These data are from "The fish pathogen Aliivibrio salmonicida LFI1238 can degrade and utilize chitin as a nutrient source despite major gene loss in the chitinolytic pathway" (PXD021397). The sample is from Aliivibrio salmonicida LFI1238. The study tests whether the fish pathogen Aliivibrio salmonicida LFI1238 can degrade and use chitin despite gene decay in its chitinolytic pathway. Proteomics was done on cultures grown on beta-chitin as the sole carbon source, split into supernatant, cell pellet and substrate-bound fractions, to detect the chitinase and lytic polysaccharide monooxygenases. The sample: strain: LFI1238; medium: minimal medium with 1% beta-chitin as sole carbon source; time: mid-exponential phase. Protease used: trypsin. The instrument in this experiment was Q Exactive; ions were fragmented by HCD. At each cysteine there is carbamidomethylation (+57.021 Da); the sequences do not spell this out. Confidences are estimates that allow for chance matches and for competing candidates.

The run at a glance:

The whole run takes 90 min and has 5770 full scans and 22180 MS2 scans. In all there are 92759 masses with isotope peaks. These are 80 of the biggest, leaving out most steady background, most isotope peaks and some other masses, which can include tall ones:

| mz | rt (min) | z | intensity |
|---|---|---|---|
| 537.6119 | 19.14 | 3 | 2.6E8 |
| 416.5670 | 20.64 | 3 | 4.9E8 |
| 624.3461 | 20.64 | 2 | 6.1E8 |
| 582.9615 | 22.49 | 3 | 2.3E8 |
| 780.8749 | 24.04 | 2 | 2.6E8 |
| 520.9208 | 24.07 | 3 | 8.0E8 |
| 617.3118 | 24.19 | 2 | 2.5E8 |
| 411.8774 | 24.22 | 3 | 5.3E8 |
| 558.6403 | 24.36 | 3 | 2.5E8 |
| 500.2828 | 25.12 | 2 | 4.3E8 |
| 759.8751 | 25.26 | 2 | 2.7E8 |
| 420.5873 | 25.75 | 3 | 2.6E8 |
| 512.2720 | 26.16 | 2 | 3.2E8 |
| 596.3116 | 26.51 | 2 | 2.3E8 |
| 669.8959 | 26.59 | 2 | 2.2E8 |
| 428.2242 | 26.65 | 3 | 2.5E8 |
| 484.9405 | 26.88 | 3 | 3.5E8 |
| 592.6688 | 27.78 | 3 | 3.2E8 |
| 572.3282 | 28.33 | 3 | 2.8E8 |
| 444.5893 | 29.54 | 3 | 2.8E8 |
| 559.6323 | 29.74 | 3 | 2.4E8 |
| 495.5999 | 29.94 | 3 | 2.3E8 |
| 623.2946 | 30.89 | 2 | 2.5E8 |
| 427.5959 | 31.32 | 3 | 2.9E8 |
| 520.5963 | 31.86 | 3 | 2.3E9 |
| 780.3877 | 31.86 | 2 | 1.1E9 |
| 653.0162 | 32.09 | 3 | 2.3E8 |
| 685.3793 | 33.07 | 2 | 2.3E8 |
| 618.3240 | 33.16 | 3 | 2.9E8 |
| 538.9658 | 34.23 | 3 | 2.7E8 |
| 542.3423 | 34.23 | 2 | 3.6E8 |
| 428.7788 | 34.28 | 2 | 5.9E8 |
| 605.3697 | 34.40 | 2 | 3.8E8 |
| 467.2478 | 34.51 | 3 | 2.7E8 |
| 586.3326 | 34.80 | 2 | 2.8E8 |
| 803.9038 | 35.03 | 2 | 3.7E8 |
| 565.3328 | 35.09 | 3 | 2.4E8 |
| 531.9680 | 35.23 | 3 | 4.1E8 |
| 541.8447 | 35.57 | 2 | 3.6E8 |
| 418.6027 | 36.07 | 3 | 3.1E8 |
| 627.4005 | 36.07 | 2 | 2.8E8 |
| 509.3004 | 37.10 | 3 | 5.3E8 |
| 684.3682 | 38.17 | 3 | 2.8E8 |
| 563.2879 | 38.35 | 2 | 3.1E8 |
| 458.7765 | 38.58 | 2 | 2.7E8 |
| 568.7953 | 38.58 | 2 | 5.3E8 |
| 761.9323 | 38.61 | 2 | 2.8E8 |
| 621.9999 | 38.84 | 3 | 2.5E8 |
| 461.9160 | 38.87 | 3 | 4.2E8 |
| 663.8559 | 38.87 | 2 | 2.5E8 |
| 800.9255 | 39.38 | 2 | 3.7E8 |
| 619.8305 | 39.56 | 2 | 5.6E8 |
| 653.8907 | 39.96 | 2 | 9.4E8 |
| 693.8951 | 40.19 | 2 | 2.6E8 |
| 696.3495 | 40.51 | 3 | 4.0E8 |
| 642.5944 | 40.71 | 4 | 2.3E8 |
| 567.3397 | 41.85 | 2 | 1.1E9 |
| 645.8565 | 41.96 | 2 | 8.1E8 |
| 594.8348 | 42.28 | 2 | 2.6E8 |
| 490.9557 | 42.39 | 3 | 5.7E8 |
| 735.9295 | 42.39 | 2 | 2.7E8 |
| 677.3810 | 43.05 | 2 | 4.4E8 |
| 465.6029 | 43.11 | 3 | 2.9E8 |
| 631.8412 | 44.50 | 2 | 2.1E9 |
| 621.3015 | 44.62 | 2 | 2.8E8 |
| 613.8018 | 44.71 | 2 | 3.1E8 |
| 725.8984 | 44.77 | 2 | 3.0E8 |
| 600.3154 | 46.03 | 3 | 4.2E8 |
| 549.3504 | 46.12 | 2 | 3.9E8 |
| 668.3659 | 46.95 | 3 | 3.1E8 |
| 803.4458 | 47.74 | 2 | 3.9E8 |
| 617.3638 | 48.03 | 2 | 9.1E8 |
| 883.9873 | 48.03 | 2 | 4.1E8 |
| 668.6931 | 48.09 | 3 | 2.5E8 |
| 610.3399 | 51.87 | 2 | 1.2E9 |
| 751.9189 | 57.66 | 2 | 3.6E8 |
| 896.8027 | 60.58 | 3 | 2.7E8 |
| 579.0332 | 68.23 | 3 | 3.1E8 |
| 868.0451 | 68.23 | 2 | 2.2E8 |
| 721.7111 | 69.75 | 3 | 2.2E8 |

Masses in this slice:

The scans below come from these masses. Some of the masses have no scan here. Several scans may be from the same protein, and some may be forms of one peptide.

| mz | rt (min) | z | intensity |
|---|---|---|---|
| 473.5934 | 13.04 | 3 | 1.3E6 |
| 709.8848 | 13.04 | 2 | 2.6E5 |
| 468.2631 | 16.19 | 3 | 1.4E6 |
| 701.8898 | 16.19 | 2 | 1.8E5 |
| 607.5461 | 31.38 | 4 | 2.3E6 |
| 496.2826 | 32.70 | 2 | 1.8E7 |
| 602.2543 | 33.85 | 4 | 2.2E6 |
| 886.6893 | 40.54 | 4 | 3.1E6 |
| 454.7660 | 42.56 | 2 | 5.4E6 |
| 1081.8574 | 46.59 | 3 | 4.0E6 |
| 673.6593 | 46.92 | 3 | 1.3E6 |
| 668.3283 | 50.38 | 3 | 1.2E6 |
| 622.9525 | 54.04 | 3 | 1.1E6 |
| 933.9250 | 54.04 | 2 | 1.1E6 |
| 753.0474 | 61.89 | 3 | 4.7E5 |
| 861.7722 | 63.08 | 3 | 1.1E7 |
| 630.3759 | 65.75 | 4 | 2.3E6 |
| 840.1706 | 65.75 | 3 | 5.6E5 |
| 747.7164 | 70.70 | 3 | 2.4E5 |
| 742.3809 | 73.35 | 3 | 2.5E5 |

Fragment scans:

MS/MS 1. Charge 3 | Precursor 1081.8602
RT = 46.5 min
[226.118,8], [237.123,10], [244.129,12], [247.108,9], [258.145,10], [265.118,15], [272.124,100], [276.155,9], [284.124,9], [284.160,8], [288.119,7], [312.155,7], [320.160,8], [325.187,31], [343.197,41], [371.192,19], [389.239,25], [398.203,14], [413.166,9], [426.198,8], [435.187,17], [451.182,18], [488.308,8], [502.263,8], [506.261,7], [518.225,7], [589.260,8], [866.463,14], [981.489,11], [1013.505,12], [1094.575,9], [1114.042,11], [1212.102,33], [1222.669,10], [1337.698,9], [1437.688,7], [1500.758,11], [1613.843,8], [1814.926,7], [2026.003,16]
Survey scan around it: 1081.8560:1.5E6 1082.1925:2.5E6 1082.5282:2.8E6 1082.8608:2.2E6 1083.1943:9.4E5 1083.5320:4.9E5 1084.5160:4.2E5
Putative IDs:
1. VDGVYTADPVSNPDAELYDKLDYNTVLEK (confidence 0.99)
Source protein: Uridylate kinase (pyrH, B6EK55)
Ion assignments: internal YT-28 237.12; a3 244.13; internal YT-18 247.11; y2-18 258.15; internal YT 265.12; b3 272.12; y2 276.16; internal ADP 284.12; internal PVS 284.16; internal TAD 288.12; internal DPV 312.16; internal GVY 320.16; y6-18(2+) 343.20; b4 371.19; y3 389.24; internal PVSN 398.20; internal PDAE 413.17; internal DGVY 435.19; internal YTAD 451.18; y4 488.31; y7 866.46; y8 981.49; y17(2+) 1013.51; y9 1094.58; y19(2+) 1114.04; y21(2+) 1212.10; y10 1222.67; y11 1337.70; y12 1500.76; y13 1613.84; y17 2026.00

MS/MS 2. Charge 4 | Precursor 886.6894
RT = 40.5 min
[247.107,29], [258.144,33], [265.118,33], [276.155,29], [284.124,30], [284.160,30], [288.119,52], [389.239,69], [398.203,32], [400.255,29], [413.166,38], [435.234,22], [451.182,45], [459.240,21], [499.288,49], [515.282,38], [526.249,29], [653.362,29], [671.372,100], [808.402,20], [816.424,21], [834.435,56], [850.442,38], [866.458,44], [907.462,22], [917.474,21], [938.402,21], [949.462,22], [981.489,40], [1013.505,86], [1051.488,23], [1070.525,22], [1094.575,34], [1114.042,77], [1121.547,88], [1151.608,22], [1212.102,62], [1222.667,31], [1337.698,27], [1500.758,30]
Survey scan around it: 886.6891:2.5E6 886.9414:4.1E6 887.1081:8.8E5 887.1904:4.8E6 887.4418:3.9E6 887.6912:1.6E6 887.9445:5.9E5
Relative to scan 1, the neutral mass is about 300.17 Da heavier. The peaks in common include scan 1's y8, y9, y10, y11, y12, y17(2+), y19(2+) and y21(2+). Shifted by that mass: scan 1's b4 to 671.37 (b7 here).
Putative IDs:
1. ATKVDGVYTADPVSNPDAELYDKLDYNTVLEK (confidence 0.99)
Source protein: Uridylate kinase (pyrH, B6EK55)
Ion assignments: internal YT-18 247.11; b5(2+) 258.14; internal YT 265.12; y2 276.16; internal ADP 284.12; b3-17 284.16; internal TAD 288.12; y3 389.24; internal PVSN 398.20; b4 400.26; internal PDAE 413.17; internal YTAD 451.18; b9-18(2+) 459.24; b5 515.28; internal PDAEL 526.25; b7-18 653.36; b7 671.37; b16(2+) 808.40; b8-18 816.42; b8 834.44; y7 866.46; y15(2+) 907.46; b9-18 917.47; y8 981.49; y17(2+) 1013.51; y18(2+) 1070.53; y9 1094.58; y19(2+) 1114.04; b11 1121.55; y21(2+) 1212.10; y10 1222.67; y11 1337.70; y12 1500.76

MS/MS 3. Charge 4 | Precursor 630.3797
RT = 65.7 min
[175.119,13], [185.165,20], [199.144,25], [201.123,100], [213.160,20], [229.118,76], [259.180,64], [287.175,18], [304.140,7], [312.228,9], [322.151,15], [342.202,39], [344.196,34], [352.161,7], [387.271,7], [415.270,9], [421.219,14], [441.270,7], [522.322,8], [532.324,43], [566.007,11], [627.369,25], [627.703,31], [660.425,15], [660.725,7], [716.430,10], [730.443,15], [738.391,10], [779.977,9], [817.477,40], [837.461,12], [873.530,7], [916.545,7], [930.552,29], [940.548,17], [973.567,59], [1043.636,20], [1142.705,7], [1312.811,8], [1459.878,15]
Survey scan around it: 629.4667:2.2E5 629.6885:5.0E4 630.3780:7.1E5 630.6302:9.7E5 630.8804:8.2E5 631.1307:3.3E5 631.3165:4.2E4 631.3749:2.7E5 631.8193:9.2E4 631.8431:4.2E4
Putative IDs:
1. DLLVVVPSHVFGLVLGNVKPFLR (confidence 0.99)
Source protein: Glycerol-3-phosphate dehydrogenase [NAD(P)+] (gpsA, B6EN67)
Ion assignments: y1 175.12; internal LV-28 185.17; internal VV 199.14; a2 201.12; internal LV 213.16; b2 229.12; internal PSH-18 304.14; internal LVV 312.23; internal PSH 322.15; b3 342.20; internal VPSH 421.22; b4 441.27; y9(2+) 522.32; y4 532.32; y15(3+) 566.01; y17(3+) 627.37; y17(3+) 13C 627.70; y5 660.43; y13(2+) 730.44; y14(2+) 779.98; y7 873.53; y8 930.55; y17(2+) 940.55; y9 1043.64; y10 1142.71; y12 1312.81; y13 1459.88

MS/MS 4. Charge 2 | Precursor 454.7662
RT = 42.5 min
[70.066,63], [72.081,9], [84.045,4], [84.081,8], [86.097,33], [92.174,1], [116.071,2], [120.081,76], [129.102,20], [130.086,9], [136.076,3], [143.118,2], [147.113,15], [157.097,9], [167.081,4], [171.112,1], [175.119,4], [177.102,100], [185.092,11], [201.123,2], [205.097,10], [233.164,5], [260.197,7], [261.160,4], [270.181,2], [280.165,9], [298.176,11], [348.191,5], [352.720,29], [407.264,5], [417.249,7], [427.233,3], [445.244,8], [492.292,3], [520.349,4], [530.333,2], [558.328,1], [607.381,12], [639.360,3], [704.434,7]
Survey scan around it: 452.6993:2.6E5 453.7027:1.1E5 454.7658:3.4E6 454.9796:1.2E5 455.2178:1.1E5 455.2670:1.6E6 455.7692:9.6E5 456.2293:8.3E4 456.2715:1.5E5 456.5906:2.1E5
Putative IDs:
1. GFPSLFLK (confidence 0.99)
Source protein: DSBA-like thioredoxin domain-containing protein (VSAL_II0075, B6EQ61)
Ion assignments: imm. P 70.07; imm. K-17 84.08; imm. L/I 86.10; imm. F 120.08; y1-18 129.10; y1-17 130.09; y1 147.11; internal PS-28 157.10; internal PS-18 167.08; a2 177.10; internal PS 185.09; internal SL 201.12; b2 205.10; internal LF-28 233.16; y2 260.20; internal LF 261.16; internal PSL-18 280.17; internal PSL 298.18; internal SLF 348.19; y6(2+) 352.72; y3 407.26; y7-18(2+) 417.25; internal FPSL 445.24; y4 520.35; internal PSLFL 558.33; y5 607.38; y6 704.43

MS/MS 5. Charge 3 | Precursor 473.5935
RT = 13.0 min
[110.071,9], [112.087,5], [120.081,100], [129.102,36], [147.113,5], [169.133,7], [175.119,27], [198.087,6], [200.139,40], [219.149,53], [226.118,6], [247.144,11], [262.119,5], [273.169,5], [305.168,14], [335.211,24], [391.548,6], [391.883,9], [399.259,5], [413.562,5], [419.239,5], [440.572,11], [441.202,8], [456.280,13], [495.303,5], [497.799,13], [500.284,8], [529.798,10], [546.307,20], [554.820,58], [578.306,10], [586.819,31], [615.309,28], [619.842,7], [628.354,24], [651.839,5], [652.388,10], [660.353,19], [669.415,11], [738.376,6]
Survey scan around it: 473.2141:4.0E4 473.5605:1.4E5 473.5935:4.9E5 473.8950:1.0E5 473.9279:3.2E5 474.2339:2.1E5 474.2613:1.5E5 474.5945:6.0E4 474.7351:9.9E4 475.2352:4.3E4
Putative IDs:
1. VFNM(ox)NKPGALRR (confidence 0.99)
Source protein: Uridylate kinase (pyrH, B6EK55)
Ion assignments: imm. R-17 112.09; imm. F 120.08; y1 175.12; a2 219.15; internal PGA 226.12; b2 247.14; internal FN 262.12; y6(2+) 335.21; y10(3+) 391.55; y10(3+) 13C 391.88; y7(2+) 399.26; y11(3+) 440.57; y8(2+) 456.28; internal PGALR 495.30; y9-64(2+) 497.80; y9(2+) 529.80; y10-64(2+) 554.82; y10-17(2+) 578.31; y10(2+) 586.82; y11-64(2+) 628.35; y11-17(2+) 651.84; y6-17 652.39; y11(2+) 660.35; y6 669.42

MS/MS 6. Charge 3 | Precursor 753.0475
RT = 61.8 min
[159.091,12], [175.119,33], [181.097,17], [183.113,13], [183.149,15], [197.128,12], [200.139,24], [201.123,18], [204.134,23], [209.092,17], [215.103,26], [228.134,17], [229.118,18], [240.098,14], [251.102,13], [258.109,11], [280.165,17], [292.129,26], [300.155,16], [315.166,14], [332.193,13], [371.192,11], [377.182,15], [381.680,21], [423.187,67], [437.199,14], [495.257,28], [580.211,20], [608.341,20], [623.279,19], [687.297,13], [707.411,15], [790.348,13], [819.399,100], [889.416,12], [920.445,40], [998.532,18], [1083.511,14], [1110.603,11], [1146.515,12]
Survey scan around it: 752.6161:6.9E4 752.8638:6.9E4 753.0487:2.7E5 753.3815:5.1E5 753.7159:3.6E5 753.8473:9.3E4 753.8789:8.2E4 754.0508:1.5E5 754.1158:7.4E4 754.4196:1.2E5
Putative IDs:
1. M(ox)GVEM(ox)PIVEQIYQVLYQGK (confidence 0.99)
Source protein: Glycerol-3-phosphate dehydrogenase [NAD(P)+] (gpsA, B6EN67)
Ion assignments: y2 204.13; y3-17 315.17; y3 332.19; internal EQI 371.19; y4 495.26; b5 580.21; y5 608.34; y6 707.41; b7 790.35; b8 889.42; y8 998.53; b10 1146.52

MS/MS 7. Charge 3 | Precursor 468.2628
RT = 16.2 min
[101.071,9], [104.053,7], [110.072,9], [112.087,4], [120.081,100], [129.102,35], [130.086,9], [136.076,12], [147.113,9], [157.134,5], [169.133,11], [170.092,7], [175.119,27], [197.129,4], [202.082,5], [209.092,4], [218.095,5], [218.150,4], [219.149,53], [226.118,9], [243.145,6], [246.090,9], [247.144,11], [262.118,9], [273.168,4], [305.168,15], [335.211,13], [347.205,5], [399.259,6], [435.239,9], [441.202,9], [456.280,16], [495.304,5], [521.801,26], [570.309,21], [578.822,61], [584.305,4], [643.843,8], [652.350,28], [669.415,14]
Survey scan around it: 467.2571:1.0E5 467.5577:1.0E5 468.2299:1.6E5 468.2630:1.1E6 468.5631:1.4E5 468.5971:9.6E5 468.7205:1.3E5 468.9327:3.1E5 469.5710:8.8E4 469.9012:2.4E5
Relative to scan 5, the neutral mass is about 15.99 Da lighter. Shared peaks include that scan's b2, y1, y6, y6(2+), y7(2+) and y8(2+). Shifted by that mass, divided by the ion's charge: scan 5's y9(2+) to 521.80, y10(2+) to 578.82, y11(2+) to 652.35, y11(3+) to 435.24.
Putative IDs:
1. VFNMNKPGALRR (confidence 0.99)
Source protein: Uridylate kinase (pyrH, B6EK55)
Ion assignments: imm. M 104.05; imm. R-17 112.09; imm. F 120.08; y1 175.12; internal NM-28 218.10; a2 219.15; internal PGA 226.12; internal NK 243.15; internal NM 246.09; b2 247.14; internal FN 262.12; y6(2+) 335.21; y7(2+) 399.26; y11(3+) 435.24; y8(2+) 456.28; internal PGALR 495.30; y9(2+) 521.80; y10-17(2+) 570.31; y10(2+) 578.82; y11-17(2+) 643.84; y11(2+) 652.35; y6 669.42

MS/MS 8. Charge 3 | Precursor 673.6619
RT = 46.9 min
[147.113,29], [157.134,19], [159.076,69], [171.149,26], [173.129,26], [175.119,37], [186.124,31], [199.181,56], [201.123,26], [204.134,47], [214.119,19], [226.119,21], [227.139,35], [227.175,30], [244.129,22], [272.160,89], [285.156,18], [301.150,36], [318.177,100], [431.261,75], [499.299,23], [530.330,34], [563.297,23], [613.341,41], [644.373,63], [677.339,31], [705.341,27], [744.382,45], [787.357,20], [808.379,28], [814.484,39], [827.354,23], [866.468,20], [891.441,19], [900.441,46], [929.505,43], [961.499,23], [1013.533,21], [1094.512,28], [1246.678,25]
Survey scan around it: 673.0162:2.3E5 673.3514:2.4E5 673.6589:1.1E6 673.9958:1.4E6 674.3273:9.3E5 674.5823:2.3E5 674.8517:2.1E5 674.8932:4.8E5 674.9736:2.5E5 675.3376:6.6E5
Putative IDs:
1. VVGDHMGMLATVMNGLAM(ox)R (confidence 0.90)
Source protein: Uridylate kinase (pyrH, B6EK55)
Ion assignments: a2 171.15; y1 175.12; y5-64 499.30; y5 563.30; y6-64 613.34; y6 677.34; y7-64 744.38; y7 808.38; b8 827.35; b11-18 1094.51

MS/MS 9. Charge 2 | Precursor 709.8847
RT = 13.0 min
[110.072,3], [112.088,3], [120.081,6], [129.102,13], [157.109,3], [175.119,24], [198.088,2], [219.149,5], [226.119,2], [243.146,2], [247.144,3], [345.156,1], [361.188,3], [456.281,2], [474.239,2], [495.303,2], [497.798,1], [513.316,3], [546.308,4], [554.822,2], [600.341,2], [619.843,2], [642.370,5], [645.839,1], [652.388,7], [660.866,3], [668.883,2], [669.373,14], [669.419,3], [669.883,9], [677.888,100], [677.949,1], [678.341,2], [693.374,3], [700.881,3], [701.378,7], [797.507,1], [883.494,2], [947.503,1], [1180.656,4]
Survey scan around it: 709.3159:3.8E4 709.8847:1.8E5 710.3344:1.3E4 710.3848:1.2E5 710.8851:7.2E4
The same neutral mass as scan 5, at another charge and at about the same time. Recurring here: scan 5's b2, y1, y6 and y8(2+).
Putative IDs:
1. VFNM(ox)NKPGALRR (confidence 0.90)
Source protein: Uridylate kinase (pyrH, B6EK55)
Ion assignments: imm. R-17 112.09; imm. F 120.08; y1-18 157.11; y1 175.12; a2 219.15; internal PGA 226.12; b2 247.14; b3 361.19; y8(2+) 456.28; internal PGALR 495.30; y6-17 652.39; y6 669.42; parent-64(2+) 677.89; parent-18(2+) 700.88; parent-17(2+) 701.38; y7 797.51; b11-64 1180.66

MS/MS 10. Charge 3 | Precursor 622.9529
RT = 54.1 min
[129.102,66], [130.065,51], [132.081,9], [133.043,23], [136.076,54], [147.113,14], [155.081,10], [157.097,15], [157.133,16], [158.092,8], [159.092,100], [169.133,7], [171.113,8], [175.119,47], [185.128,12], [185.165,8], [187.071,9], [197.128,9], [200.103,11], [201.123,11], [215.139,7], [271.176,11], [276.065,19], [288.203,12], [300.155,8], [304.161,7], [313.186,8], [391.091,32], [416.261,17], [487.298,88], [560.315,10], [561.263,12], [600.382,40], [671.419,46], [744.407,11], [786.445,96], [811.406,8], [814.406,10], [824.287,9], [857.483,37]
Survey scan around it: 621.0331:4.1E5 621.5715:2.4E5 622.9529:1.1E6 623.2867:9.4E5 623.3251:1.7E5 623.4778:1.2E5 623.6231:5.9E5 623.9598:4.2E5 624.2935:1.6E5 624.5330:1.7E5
Putative IDs:
1. GVCDDYNWADAIAQLR (confidence 0.99)
Source protein: Uridylate kinase (pyrH, B6EK55)
Ion assignments: a2 129.10; imm. C(cam) 133.04; imm. Y 136.08; b2 157.10; internal AI-28 157.13; y1-17 158.09; imm. W 159.09; y1 175.12; internal AI 185.13; internal AD 187.07; internal AQ 200.10; y2-17 271.18; internal CD 276.07; y2 288.20; internal DAI 300.16; internal IAQ 313.19; internal CDD 391.09; y3 416.26; y4 487.30; y5 600.38; y6 671.42; y7 786.45; b7 824.29; y8 857.48

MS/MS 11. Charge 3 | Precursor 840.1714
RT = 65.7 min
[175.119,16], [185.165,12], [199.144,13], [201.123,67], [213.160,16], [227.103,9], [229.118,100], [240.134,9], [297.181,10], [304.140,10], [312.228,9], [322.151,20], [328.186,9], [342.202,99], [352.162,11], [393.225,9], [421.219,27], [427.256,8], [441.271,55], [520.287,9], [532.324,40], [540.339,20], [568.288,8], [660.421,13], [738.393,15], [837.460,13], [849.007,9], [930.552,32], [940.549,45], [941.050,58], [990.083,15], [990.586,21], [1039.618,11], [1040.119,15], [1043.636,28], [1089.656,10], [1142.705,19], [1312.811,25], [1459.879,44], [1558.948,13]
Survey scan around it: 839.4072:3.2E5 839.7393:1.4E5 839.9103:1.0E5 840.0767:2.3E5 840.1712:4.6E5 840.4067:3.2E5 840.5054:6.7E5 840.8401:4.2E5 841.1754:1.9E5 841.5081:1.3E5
Same neutral mass as scan 3, at another charge and at about the same time. Shared peaks include scan 3's y4, y5, y8, y9, y10, y12, y13 and y17(2+).
Putative IDs:
1. DLLVVVPSHVFGLVLGNVKPFLR (confidence 0.99)
Source protein: Glycerol-3-phosphate dehydrogenase [NAD(P)+] (gpsA, B6EN67)
Ion assignments: y1 175.12; internal LV-28 185.17; internal VV 199.14; a2 201.12; internal LV 213.16; b2 229.12; internal PSH-18 304.14; internal LVV 312.23; internal PSH 322.15; b3 342.20; internal VPSH 421.22; b4 441.27; y4 532.32; b5 540.34; internal PSHVF 568.29; y5 660.42; y8 930.55; y17(2+) 940.55; y17(2+) 13C 941.05; y18(2+) 990.08; y18(2+) 13C 990.59; y19(2+) 1039.62; y19(2+) 13C 1040.12; y9 1043.64; y10 1142.71; y12 1312.81; y13 1459.88; y14 1558.95

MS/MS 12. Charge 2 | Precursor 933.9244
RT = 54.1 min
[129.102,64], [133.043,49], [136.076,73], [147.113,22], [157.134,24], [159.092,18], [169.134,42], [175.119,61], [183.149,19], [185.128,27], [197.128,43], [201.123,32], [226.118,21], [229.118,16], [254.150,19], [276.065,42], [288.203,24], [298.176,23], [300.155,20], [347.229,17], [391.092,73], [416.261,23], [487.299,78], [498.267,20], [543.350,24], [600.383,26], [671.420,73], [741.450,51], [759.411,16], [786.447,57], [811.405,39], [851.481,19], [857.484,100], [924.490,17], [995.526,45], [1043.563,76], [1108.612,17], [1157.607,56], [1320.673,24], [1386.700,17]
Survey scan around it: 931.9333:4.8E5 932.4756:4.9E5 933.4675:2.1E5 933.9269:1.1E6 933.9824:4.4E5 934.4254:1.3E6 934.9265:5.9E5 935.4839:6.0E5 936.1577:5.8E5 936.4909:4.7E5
Same neutral mass as scan 10, at another charge and at about the same time. Shared peaks include that scan's y1, y2, y3, y4, y5, y6, y7 and y8.
Putative IDs:
1. GVCDDYNWADAIAQLR (confidence 0.99)
Source protein: Uridylate kinase (pyrH, B6EK55)
Ion assignments: a2 129.10; imm. C(cam) 133.04; imm. Y 136.08; internal AI-28 157.13; imm. W 159.09; y1 175.12; internal AI 185.13; internal CD 276.07; y2 288.20; internal DAI 300.16; internal CDD 391.09; y3 416.26; y4 487.30; y5 600.38; y6 671.42; y7 786.45; y8 857.48; y9 1043.56; y10 1157.61; y11 1320.67

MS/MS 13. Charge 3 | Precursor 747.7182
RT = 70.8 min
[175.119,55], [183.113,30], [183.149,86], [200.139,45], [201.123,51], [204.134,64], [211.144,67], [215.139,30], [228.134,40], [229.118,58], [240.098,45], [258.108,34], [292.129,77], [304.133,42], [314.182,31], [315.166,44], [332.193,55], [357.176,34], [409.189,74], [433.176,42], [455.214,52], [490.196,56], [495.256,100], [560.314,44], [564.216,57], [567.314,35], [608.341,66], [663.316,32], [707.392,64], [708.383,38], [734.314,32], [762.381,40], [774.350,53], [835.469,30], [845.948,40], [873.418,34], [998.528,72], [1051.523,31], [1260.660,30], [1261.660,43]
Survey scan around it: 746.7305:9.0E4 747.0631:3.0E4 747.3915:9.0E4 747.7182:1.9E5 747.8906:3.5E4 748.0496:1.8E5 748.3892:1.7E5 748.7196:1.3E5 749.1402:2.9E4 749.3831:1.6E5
Compared with scan 6, this peptide measures about 15.99 Da lighter. The peaks in common include scan 6's y2, y3, y4, y5 and y8. Shifted by that mass: that scan's b5 to 564.22, b7 to 774.35, b8 to 873.42.
Putative IDs:
1. M(ox)GVEMPIVEQIYQVLYQGK (confidence 0.99)
Source protein: Glycerol-3-phosphate dehydrogenase [NAD(P)+] (gpsA, B6EN67)
Ion assignments: y2 204.13; b3 304.13; y3-18 314.18; y3-17 315.17; y3 332.19; internal VEQ 357.18; b4 433.18; y4 495.26; b5 564.22; internal PIVEQ 567.31; y5 608.34; b7 774.35; y7 835.47; b8 873.42; y8 998.53

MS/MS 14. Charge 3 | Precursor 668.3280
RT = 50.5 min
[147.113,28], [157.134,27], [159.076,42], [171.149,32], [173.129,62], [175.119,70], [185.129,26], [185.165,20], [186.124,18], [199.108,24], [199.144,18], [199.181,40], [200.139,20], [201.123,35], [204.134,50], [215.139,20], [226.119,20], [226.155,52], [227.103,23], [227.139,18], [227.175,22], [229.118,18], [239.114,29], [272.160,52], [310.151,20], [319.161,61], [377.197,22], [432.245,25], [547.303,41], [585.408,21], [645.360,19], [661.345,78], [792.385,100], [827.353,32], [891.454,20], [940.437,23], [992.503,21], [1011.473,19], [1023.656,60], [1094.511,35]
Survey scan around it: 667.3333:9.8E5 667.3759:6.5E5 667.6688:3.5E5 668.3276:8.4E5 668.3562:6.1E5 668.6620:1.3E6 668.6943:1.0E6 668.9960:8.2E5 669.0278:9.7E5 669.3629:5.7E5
Relative to scan 8, the neutral mass is about 16.00 Da lighter. Shared peaks include that scan's b8 and y1. Moved by the same mass: scan 8's y5 to 547.30, y6 to 661.35, y7 to 792.39.
Putative IDs:
1. VVGDHMGMLATVMNGLAMR (confidence 0.99)
Source protein: Uridylate kinase (pyrH, B6EK55)
Ion assignments: a2 171.15; y1 175.12; b2 199.14; internal ATV 272.16; y3 377.20; y5 547.30; y6 661.35; y7 792.39; b8 827.35; y8 891.45; b9 940.44; y9 992.50; b10 1011.47; b11-18 1094.51

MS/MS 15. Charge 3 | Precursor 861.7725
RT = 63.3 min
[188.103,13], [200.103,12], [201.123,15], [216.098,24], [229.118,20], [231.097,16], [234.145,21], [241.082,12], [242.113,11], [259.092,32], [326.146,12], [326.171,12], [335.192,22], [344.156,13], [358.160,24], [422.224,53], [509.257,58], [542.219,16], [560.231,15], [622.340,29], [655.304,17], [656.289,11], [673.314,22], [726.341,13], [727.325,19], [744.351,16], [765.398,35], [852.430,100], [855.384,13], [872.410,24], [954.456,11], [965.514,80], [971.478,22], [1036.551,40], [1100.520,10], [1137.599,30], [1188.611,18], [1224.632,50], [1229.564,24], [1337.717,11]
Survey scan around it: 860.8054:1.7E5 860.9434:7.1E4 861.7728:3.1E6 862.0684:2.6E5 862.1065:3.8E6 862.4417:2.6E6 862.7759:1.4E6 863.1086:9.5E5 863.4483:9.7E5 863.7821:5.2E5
Putative IDs: unassigned

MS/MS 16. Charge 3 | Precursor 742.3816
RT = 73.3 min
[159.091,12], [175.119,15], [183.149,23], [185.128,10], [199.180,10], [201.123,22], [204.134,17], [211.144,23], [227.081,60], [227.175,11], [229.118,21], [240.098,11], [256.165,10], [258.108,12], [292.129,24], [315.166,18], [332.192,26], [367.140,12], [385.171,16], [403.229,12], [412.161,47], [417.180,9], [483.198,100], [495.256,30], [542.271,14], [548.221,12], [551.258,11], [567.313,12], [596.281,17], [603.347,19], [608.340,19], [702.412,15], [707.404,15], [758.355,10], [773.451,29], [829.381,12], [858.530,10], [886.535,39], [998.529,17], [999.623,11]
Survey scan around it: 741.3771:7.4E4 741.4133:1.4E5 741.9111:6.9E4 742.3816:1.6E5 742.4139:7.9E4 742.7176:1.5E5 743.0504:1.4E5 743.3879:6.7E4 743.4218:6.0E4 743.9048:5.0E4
Against scan 13, this peptide measures about 16.01 Da lighter. The peaks in common include scan 13's y2, y3, y4, y5 and y8. Shifted by that mass: that scan's b7 to 758.36.
Putative IDs:
1. MGVEMPIVEQIYQVLYQGK (confidence 0.99)
Source protein: Glycerol-3-phosphate dehydrogenase [NAD(P)+] (gpsA, B6EN67)
Ion assignments: y2 204.13; y3-17 315.17; y3 332.19; b4 417.18; y4 495.26; b5 548.22; internal PIVEQ 567.31; y5 608.34; y6 707.40; b7 758.36; y8 998.53

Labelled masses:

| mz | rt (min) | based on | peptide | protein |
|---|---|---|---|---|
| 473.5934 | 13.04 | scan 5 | VFNM(ox)NKPGALRR | pyrH |
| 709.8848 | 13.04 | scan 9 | VFNM(ox)NKPGALRR | pyrH |
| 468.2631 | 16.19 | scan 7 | VFNMNKPGALRR | pyrH |
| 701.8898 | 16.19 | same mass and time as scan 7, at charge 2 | VFNMNKPGALRR | pyrH |
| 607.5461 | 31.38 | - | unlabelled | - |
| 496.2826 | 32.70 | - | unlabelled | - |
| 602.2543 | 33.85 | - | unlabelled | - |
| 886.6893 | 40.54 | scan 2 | ATKVDGVYTADPVSNPDAELYDKLDYNTVLEK | pyrH |
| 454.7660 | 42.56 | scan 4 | GFPSLFLK | DSBA-like thioredoxin domain-containing protein (B6EQ61) |
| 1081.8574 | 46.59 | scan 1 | VDGVYTADPVSNPDAELYDKLDYNTVLEK | pyrH |
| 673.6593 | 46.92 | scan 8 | VVGDHMGMLATVMNGLAM(ox)R | pyrH |
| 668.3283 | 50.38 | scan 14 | VVGDHMGMLATVMNGLAMR | pyrH |
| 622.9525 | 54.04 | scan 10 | GVCDDYNWADAIAQLR | pyrH |
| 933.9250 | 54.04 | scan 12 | GVCDDYNWADAIAQLR | pyrH |
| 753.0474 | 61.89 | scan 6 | M(ox)GVEM(ox)PIVEQIYQVLYQGK | gpsA |
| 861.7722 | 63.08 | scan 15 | unlabelled | - |
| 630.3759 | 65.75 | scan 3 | DLLVVVPSHVFGLVLGNVKPFLR | gpsA |
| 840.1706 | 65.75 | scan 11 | DLLVVVPSHVFGLVLGNVKPFLR | gpsA |
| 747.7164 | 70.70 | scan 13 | M(ox)GVEMPIVEQIYQVLYQGK | gpsA |
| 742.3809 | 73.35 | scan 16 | MGVEMPIVEQIYQVLYQGK | gpsA |

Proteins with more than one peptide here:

- Scans 1, 2, 5, 7, 8, 9, 10, 12 and 14: 5 peptides of Uridylate kinase (pyrH, B6EK55). These scans cover residues 74-92, 112-127, 164-195 and 217-228 of its 243 residues.
- Scans 3, 6, 11, 13 and 16: 2 peptides of Glycerol-3-phosphate dehydrogenase [NAD(P)+] (gpsA, B6EN67). These scans cover residues 85-107 and 307-325 of its 343 residues.